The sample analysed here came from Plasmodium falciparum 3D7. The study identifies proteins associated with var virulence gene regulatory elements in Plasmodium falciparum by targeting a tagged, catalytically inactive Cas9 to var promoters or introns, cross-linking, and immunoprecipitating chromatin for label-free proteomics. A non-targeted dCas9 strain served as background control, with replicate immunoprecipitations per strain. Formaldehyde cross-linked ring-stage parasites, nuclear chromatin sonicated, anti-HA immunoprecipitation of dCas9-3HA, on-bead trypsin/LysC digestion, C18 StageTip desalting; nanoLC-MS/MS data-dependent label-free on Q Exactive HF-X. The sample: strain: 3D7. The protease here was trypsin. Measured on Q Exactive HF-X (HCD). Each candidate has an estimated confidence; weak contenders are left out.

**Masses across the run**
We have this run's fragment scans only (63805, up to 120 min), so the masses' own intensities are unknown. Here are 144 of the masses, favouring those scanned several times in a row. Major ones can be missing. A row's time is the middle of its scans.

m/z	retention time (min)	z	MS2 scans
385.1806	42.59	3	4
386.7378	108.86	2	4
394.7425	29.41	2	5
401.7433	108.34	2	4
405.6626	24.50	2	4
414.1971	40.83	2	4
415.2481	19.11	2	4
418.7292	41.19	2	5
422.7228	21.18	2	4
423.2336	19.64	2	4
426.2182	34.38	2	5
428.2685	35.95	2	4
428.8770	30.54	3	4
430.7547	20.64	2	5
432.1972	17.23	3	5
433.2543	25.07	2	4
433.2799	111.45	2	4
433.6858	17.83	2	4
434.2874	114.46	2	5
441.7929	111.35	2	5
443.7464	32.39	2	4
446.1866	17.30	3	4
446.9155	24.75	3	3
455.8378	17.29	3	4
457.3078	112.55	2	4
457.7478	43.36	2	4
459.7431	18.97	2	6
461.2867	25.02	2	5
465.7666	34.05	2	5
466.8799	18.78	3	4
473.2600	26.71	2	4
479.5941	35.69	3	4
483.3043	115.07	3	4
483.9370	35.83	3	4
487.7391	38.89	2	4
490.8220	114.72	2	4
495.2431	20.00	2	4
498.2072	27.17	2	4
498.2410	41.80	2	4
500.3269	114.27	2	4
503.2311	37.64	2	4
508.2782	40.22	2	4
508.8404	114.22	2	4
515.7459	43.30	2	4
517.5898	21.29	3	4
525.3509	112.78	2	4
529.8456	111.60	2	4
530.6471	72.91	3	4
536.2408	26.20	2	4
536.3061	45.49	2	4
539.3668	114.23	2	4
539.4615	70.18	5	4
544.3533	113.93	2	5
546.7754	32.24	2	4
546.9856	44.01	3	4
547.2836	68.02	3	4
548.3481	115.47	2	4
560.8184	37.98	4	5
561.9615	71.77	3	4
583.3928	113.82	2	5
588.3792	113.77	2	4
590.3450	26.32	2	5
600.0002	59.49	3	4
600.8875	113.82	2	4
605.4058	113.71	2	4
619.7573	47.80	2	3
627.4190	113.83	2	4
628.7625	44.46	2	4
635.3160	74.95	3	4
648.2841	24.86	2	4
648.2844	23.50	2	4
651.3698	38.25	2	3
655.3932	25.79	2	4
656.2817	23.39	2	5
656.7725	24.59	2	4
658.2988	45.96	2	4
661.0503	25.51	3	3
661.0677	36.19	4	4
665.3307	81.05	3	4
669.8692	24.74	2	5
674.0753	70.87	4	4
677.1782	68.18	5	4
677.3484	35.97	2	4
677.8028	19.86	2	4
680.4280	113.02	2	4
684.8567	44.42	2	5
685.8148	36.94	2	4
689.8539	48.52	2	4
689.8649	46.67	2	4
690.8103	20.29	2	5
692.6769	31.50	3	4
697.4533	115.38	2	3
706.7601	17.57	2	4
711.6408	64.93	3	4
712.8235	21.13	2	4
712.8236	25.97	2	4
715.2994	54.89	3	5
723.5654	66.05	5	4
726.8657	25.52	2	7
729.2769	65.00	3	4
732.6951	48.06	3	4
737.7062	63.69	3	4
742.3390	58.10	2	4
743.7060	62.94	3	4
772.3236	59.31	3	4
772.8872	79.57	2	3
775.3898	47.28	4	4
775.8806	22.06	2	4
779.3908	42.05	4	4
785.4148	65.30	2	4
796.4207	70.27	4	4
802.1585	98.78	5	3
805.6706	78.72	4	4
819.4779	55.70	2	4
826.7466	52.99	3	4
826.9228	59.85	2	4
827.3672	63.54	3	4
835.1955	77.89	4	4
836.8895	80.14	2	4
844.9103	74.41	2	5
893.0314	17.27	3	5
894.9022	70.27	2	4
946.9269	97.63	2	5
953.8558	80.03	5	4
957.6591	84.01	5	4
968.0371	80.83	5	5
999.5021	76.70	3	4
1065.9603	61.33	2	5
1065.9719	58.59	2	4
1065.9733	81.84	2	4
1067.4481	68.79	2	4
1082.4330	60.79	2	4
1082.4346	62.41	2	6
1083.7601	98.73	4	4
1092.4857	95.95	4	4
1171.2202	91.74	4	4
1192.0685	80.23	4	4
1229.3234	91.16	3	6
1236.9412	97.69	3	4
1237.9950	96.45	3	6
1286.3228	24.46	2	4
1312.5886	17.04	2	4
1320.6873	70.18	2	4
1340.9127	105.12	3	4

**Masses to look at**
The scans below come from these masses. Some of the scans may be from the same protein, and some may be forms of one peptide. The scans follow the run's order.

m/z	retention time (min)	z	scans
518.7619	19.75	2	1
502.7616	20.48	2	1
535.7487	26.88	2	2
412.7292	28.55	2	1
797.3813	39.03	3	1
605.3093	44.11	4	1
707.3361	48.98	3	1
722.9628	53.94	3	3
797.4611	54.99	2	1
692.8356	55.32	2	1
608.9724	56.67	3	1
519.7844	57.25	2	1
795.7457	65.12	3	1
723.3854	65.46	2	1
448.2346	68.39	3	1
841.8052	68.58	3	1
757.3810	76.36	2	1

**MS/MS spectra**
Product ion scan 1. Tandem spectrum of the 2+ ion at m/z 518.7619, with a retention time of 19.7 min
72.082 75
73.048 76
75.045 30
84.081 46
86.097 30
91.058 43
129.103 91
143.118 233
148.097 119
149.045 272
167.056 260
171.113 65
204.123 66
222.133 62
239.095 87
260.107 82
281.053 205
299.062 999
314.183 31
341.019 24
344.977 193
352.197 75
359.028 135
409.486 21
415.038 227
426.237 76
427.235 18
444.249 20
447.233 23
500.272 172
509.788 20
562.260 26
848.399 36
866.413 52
Marked peaks: nothing assigned
Peptide call: not identified

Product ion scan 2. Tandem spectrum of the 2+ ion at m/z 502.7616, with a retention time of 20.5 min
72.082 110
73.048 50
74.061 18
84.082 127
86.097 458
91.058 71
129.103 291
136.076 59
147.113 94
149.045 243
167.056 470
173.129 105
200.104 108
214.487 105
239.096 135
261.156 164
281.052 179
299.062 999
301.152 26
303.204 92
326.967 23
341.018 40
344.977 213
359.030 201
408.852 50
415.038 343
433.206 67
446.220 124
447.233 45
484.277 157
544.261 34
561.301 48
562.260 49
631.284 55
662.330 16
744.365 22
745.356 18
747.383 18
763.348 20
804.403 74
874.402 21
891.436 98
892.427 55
Marked peaks: y1 = 147.113; y2 = 261.156; y4 = 433.206; y5 = 561.301; y6 = 747.383; y7 = 804.403; y8 = 891.436; y8++ = 446.220; b7 = 744.365; y1-H2O = 129.103; y8-NH3 = 874.402; a2 = 173.129; internal KGD = 301.152; immonium K-NH3 = 84.082; immonium L/I = 86.097
Peptide call: ISGWKGDNK
Probability: 0.99
From: Uncharacterized protein (PF3D7_0813400, C0H4U5)

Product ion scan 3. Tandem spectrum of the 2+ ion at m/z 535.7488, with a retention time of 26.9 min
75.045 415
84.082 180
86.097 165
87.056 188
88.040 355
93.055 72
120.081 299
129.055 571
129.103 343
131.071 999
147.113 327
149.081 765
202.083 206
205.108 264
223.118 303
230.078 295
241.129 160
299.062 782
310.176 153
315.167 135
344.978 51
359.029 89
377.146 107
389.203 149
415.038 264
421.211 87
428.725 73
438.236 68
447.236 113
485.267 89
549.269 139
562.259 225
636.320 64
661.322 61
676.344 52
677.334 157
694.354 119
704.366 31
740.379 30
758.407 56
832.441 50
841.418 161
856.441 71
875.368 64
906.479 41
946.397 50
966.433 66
Marked peaks: y1 = 147.113; y2 = 310.176; y3 = 438.236; y5 = 694.354; y6 = 841.418; y6++ = 421.211; b2 = 230.078; b3 = 377.146; y1-H2O = 129.103; y4-NH3 = 549.269; y5-NH3 = 677.334; a1 = 87.056; a2 = 202.083; immonium K-NH3 = 84.082; immonium D = 88.040; immonium F = 120.081
Peptide call: NDFQQQYK
Probability: 0.99
From: Uncharacterized protein (PF3D7_0813400, C0H4U5)

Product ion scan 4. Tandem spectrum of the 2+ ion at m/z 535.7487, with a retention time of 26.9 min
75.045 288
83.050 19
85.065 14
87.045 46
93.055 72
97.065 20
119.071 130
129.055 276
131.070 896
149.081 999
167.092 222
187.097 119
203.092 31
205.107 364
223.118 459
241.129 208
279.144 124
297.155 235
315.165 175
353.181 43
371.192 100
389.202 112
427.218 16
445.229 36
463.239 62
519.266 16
Marked peaks: nothing assigned
Peptide call: NDFQQQYK
Probability: 0.60
From: Uncharacterized protein (PF3D7_0813400, C0H4U5), if the peptide is right

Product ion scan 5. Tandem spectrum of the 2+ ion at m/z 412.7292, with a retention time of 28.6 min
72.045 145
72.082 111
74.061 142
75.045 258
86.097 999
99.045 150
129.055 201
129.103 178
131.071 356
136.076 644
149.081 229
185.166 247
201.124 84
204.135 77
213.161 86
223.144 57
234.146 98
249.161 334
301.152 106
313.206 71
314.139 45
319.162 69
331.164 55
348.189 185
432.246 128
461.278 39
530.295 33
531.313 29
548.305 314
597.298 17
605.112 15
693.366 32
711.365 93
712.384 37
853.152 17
Marked peaks: y2 = 234.146; y3 = 348.189; y4 = 461.278; y5 = 548.305; y6 = 711.365; y1-H2O = 129.103; y3-NH3 = 331.164; y5-H2O = 530.295; y6-H2O = 693.366; a2 = 249.161; internal SI = 201.124; immonium L/I = 86.097; immonium Y = 136.076
Peptide call: LYSINSK
Probability: 0.99
From: Uncharacterized protein (PF3D7_0813400, C0H4U5)

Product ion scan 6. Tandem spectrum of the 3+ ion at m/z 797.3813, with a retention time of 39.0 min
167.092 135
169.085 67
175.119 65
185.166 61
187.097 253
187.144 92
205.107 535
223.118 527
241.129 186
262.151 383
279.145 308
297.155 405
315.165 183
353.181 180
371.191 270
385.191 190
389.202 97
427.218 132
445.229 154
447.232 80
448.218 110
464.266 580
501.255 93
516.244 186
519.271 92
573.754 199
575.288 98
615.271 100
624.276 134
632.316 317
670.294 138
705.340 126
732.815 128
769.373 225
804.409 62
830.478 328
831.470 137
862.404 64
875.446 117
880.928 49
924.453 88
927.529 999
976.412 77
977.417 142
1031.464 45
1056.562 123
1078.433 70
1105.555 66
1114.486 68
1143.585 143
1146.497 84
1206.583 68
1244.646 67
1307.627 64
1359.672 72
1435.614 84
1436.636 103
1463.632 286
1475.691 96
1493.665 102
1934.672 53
Marked peaks: y7 = 830.478; y8 = 927.529; y8++ = 464.266; y9 = 1056.562; y10 = 1143.585; y11 = 1244.646; y12 = 1359.672; b5 = 632.316; b6 = 769.373; b6++ = 385.191; b8 = 1031.464; b8++ = 516.244; b9 = 1146.497; b9++ = 573.754; b10++ = 624.276; b12 = 1463.632; b10-H2O++ = 615.271
Peptide call: NRDFVHFDDTSEPPTETVRK
Probability: 0.90
From: Alpha-2-macroglobulin (A2M, Q7SIH1, Bos taurus), a common contaminant

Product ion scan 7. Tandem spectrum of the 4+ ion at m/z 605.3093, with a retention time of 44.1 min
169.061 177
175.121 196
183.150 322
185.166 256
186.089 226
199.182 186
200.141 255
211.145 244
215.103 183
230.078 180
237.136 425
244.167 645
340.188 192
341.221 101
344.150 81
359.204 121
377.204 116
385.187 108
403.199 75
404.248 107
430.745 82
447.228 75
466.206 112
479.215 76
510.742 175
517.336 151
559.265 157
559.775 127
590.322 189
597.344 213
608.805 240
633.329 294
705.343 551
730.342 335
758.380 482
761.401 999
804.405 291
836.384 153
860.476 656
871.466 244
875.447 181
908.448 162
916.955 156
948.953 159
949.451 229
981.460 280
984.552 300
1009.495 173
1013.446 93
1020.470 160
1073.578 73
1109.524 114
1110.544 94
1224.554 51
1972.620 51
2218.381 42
Marked peaks: y3 = 404.248; y4 = 517.336; y6 = 761.401; y7 = 860.476; y7++ = 430.745; y9 = 1073.578; b2 = 237.136; b4 = 466.206; b8 = 949.451; b9 = 1020.470; b9++ = 510.742; b10++ = 559.265; b11++ = 608.805; b13++ = 730.342; b6-H2O = 705.343
Peptide call: VHNDEKPEAPVENVVEDLKEK
Probability: 0.99
From: eIF3h C-terminal domain-containing protein (PF3D7_1419700, Q8ILQ3)

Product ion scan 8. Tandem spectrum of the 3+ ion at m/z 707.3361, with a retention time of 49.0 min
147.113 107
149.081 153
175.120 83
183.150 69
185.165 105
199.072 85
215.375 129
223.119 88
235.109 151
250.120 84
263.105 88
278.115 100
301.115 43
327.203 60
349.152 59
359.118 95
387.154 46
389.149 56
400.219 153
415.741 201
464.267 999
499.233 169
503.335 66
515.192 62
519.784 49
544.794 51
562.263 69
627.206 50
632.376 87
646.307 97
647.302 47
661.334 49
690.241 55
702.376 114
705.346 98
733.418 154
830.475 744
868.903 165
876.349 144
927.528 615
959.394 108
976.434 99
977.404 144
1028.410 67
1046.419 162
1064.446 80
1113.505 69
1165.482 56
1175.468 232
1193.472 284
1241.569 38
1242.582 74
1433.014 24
Against scan 6, the neutral mass is about 270.14 Da lighter. Recurring here: scan 6's y7, y8 and y8++. Moved by the same mass, divided by the ion's charge: scan 6's b6 to 499.233 (b4 here), b6++ to 250.120 (b4++ here), b9 to 876.349 (b7 here), b12 to 1193.472 (b10 here).
Marked peaks: y1 = 147.113; y4 = 503.335; y5 = 632.376; y6 = 733.418; y7 = 830.475; y7++ = 415.741; y8 = 927.528; y8++ = 464.267; b2 = 263.105; b4 = 499.233; b4++ = 250.120; b5 = 646.307; b7 = 876.349; b8 = 977.404; b9 = 1064.446; b10 = 1193.472; y9-H2O++ = 519.784; b8-H2O = 959.394; b9-H2O = 1046.419; b10-H2O = 1175.468; a2 = 235.109; a10 = 1165.482; internal HFDD = 515.192
Peptide call: DFVHFDDTSEPPTETVRK
Probability: 0.99
From: Alpha-2-macroglobulin (A2M, Q7SIH1, Bos taurus), a common contaminant

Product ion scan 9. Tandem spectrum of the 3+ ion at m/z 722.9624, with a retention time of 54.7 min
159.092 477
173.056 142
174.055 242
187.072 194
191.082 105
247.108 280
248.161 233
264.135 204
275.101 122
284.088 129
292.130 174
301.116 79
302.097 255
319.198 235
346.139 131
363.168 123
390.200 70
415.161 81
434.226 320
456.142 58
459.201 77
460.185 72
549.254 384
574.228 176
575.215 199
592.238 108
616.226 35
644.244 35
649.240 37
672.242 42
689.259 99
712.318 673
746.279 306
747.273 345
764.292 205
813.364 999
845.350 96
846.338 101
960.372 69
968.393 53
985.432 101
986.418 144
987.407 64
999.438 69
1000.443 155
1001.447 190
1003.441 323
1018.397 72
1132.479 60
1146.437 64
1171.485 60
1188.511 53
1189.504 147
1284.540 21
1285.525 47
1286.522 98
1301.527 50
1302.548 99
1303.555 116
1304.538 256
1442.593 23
Marked peaks: nothing assigned
Peptide call: no confident match

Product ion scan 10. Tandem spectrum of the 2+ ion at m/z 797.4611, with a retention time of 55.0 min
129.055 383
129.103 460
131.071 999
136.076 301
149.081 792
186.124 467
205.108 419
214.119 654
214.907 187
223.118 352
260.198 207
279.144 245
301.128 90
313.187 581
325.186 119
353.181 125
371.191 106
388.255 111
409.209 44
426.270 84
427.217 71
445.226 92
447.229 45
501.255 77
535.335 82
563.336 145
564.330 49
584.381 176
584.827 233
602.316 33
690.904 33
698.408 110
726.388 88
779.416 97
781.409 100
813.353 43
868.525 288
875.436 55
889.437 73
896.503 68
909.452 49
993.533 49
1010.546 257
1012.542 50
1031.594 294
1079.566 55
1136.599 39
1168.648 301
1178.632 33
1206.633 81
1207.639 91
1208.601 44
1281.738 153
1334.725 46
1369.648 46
Marked peaks: y2 = 260.198; y3 = 388.255; y5 = 584.381; y8 = 868.525; y9 = 1031.594; y10 = 1168.648; y10++ = 584.827; y11 = 1281.738; y12++ = 690.904; b2 = 214.119; b3 = 313.187; b4 = 426.270; b5 = 563.336; b6 = 726.388; b8 = 896.503; b9 = 1010.546; b12 = 1334.725; y1-H2O = 129.103; a2 = 186.124; a5 = 535.335; internal HY = 301.128; internal INP = 325.186; immonium Y = 136.076
Peptide call: NVVIHYGINPVQLK
Probability: 0.99
From: Uncharacterized protein (PF3D7_0813400, C0H4U5)

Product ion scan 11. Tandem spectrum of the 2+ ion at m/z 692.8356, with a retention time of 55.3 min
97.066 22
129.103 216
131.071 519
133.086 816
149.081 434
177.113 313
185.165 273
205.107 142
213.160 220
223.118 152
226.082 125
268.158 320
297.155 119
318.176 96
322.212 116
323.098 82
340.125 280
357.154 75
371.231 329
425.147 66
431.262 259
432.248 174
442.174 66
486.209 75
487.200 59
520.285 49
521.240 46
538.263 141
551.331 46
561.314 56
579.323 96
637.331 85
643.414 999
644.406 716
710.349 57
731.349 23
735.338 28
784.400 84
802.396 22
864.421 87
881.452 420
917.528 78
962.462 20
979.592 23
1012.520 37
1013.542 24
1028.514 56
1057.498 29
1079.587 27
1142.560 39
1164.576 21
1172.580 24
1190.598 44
Marked peaks: y4 = 538.263; y5 = 637.331; y6 = 784.400; y7 = 881.452; y8 = 1028.514; y9 = 1142.560; b3 = 357.154; y1-H2O = 129.103; y4-NH3 = 521.240; y7-NH3 = 864.421; b2-NH3 = 226.082; b3-NH3 = 340.125; b4-H2O = 486.209
Peptide call: QNNFPFVNNYK
Probability: 0.99
From: Uncharacterized protein (PF3D7_0813400, C0H4U5)

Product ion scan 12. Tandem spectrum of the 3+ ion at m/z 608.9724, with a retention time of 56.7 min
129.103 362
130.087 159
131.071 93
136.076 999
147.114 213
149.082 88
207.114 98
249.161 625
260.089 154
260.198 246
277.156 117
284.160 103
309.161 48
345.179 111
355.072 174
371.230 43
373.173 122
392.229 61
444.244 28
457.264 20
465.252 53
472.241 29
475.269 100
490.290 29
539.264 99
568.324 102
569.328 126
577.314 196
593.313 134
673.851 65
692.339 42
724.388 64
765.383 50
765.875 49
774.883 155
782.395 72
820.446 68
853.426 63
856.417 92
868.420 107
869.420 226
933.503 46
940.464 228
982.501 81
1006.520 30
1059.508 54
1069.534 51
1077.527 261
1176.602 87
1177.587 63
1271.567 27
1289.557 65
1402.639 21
Marked peaks: y1 = 147.114; y2 = 260.198; y4 = 490.290; y5 = 577.314; y6 = 724.388; y7 = 853.426; y8 = 940.464; y9 = 1077.527; y9++ = 539.264; y10 = 1176.602; y12++ = 673.851; y14++ = 774.883; y15++ = 856.417; b2 = 277.156; y1-H2O = 129.103; y1-NH3 = 130.087; y3-H2O = 371.230; y9-H2O = 1059.508; y14-H2O++ = 765.875; a2 = 249.161; internal SDG = 260.089; internal SDGL = 373.173; immonium Y = 136.076
Peptide call: IYSDGLVHSEFSTELK
Probability: 0.99
From: 2-oxoisovalerate dehydrogenase subunit alpha (PF3D7_1312600, Q8IEJ6)

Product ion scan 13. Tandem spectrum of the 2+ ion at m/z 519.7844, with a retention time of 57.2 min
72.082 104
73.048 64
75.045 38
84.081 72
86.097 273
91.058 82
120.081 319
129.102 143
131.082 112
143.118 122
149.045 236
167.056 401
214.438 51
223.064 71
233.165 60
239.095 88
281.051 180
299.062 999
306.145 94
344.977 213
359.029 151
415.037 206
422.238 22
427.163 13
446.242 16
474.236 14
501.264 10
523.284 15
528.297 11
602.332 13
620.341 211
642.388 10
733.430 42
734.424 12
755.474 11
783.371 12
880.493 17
Marked peaks: y4 = 422.238; y5 = 523.284; y6 = 620.341; y7 = 733.430; y8 = 880.493; b3 = 306.145; y1-H2O = 129.102; y6-H2O = 602.332; a2 = 131.082; internal PTGAF = 474.236; immonium K-NH3 = 84.081; immonium L/I = 86.097; immonium F = 120.081
Peptide call: SAFLPTGAFK
Probability: 0.99
From: Apical membrane antigen 1 (PF3D7_1133400, Q7KQK5)

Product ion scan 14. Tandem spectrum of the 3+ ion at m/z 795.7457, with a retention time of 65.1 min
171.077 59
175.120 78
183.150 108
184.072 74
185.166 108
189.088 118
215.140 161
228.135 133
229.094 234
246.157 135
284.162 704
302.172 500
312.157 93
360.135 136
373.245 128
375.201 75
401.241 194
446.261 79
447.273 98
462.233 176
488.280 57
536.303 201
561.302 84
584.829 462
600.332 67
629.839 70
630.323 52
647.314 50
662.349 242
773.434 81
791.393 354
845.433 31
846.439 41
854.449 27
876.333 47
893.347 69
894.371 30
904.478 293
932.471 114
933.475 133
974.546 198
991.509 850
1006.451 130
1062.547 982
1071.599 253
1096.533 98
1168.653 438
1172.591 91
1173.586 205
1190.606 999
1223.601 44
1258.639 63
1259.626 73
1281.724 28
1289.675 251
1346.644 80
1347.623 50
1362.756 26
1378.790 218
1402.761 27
Marked peaks: y8 = 974.546; y9 = 1071.599; y9++ = 536.303; y10 = 1168.653; y10++ = 584.829; y12 = 1378.790; b2 = 229.094; b3 = 360.135; b8 = 1006.451; b7-NH3 = 876.333
Peptide call: NNMYQQNIPLPPPINNFNKK isolated at M+1
Probability: 0.90
From: Uncharacterized protein (PF3D7_0813400, C0H4U5)

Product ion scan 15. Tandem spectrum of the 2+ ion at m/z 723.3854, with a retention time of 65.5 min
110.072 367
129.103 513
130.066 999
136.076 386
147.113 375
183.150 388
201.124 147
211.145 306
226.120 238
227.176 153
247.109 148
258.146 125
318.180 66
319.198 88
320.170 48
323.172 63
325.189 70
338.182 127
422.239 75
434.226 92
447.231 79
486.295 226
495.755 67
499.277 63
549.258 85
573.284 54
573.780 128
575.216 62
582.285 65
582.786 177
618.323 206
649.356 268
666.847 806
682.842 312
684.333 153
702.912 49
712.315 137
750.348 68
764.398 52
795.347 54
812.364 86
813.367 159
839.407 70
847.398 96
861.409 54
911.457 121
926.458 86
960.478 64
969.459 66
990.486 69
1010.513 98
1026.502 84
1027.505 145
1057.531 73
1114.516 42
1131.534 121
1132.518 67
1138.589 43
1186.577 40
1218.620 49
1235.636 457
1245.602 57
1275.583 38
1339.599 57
Marked peaks: y1 = 147.113; y4 = 486.295; y5 = 649.356; y6 = 764.398; y7 = 911.457; y8 = 1010.513; y9 = 1138.589; y10 = 1235.636; y10++ = 618.323; y11++ = 666.847; b2 = 211.145; b8 = 960.478; b9 = 1057.531; y1-H2O = 129.103; y2-H2O = 258.146; y7-H2O++ = 447.231; y10-NH3 = 1218.620; a2 = 183.150; internal PQ = 226.120; internal PPQ = 323.172; internal PQV = 325.189; internal PPQV = 422.239; internal PPQVFD = 684.333; internal PQVFDY = 750.348; immonium Y = 136.076
Peptide call: IPPQVFDYPIEK
Probability: 0.99
From: Uncharacterized protein (PF3D7_0813400, C0H4U5)

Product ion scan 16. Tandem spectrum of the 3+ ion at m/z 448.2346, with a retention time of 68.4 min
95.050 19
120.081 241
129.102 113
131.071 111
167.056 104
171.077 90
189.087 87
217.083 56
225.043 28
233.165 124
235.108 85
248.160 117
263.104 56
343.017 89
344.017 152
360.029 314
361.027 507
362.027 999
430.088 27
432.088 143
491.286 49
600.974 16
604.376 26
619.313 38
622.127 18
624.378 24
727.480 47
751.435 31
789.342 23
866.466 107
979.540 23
Marked peaks: y2 = 248.160; y4 = 491.286; y5 = 604.376; y6 = 751.435; y7 = 866.466; y8 = 979.540; b2 = 217.083; y1-H2O = 129.102; a2 = 189.087; immonium F = 120.081
Peptide call: TDFIDFIKDTK
Probability: 0.99
From: Plasmodium RESA N-terminal domain-containing protein (PF3D7_0936600, Q8I2F4)

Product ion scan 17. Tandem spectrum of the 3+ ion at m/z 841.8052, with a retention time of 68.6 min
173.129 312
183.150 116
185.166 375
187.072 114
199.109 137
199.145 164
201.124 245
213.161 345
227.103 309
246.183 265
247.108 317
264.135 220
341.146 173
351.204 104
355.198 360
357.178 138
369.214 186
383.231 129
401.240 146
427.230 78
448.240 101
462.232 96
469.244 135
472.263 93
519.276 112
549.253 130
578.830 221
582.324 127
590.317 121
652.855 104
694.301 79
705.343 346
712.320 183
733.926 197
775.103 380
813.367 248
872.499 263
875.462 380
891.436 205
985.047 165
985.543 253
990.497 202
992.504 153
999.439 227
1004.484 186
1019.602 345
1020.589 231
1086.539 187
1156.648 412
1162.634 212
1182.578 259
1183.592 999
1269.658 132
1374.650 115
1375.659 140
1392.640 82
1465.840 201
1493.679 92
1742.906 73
Marked peaks: y2 = 246.183; y3++ = 173.129; y9 = 1019.602; y10 = 1156.648; y10++ = 578.830; y13 = 1465.840; y17++ = 985.047; y20+++ = 775.103; b2 = 201.124; y17++ isotope = 985.543
Peptide call: VTPEKNIEFPLVHFQAVTQVVK
Probability: 0.90
From: Vesicle-associated membrane protein, putative (PF3D7_1439800, Q8IL71)

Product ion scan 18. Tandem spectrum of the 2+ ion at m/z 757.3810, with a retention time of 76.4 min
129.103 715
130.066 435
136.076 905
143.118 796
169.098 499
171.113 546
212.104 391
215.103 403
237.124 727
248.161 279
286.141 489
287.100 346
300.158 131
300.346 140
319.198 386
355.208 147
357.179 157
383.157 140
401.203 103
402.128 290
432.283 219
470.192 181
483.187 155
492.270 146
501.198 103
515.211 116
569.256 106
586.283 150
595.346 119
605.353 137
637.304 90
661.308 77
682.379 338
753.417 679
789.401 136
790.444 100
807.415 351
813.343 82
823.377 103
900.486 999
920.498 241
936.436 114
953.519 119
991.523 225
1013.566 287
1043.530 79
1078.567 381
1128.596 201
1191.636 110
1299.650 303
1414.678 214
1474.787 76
Marked peaks: y2 = 248.161; y3 = 319.198; y4 = 432.283; y5 = 595.346; y6 = 682.379; y7 = 753.417; y8 = 900.486; y9 = 1013.566; y10 = 1128.596; y12 = 1299.650; y13 = 1414.678; b2 = 215.103; b5 = 501.198; y1-H2O = 129.103; b5-H2O = 483.187; internal DGN = 287.100; internal DGND = 402.128; immonium Y = 136.076
Peptide call: VDGNDLFASYLATK
Probability: 0.99
From: 2-oxoisovalerate dehydrogenase subunit alpha (PF3D7_1312600, Q8IEJ6)

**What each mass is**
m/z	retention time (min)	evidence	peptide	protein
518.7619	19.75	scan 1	unassigned	-
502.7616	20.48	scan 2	ISGWKGDNK	Uncharacterized protein (C0H4U5)
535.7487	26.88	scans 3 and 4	NDFQQQYK	Uncharacterized protein (C0H4U5)
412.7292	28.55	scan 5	LYSINSK	Uncharacterized protein (C0H4U5)
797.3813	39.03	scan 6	NRDFVHFDDTSEPPTETVRK	A2M of Bos taurus, a contaminant
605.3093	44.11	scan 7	VHNDEKPEAPVENVVEDLKEK	eIF3h C-terminal domain-containing protein (Q8ILQ3)
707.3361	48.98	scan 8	DFVHFDDTSEPPTETVRK	A2M of Bos taurus, a contaminant
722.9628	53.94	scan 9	unassigned	-
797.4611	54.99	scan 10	NVVIHYGINPVQLK	Uncharacterized protein (C0H4U5)
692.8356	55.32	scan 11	QNNFPFVNNYK	Uncharacterized protein (C0H4U5)
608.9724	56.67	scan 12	IYSDGLVHSEFSTELK	2-oxoisovalerate dehydrogenase subunit alpha (Q8IEJ6)
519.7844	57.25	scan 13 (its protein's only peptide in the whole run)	SAFLPTGAFK	Apical membrane antigen 1 (Q7KQK5) (rests on one peptide)
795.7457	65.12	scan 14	NNMYQQNIPLPPPINNFNKK isolated at M+1	Uncharacterized protein (C0H4U5)
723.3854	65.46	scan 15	IPPQVFDYPIEK	Uncharacterized protein (C0H4U5)
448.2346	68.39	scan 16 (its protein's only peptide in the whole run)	TDFIDFIKDTK	Plasmodium RESA N-terminal domain-containing protein (Q8I2F4) (rests on one peptide)
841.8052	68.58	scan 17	VTPEKNIEFPLVHFQAVTQVVK	Vesicle-associated membrane protein, putative (Q8IL71)
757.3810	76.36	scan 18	VDGNDLFASYLATK	2-oxoisovalerate dehydrogenase subunit alpha (Q8IEJ6)

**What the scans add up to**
- Scans 2, 3, 5, 10, 11, 14 and 15: 7 peptides of Uncharacterized protein (PF3D7_0813400, C0H4U5). These scans cover residues 51-64, 348-359, 371-377, 392-400, 440-447, 493-503 and 547-566 of its 659 residues. Scan 4 may belong here too.
- Scans 6 and 8: 2 peptides of Alpha-2-macroglobulin (A2M, Q7SIH1, Bos taurus), a common contaminant. These scans cover residues 716-735 of its 1510 residues.
- Scans 12 and 18: 2 peptides of 2-oxoisovalerate dehydrogenase subunit alpha (PF3D7_1312600, Q8IEJ6). These scans cover residues 36-51 and 280-293 of its 429 residues.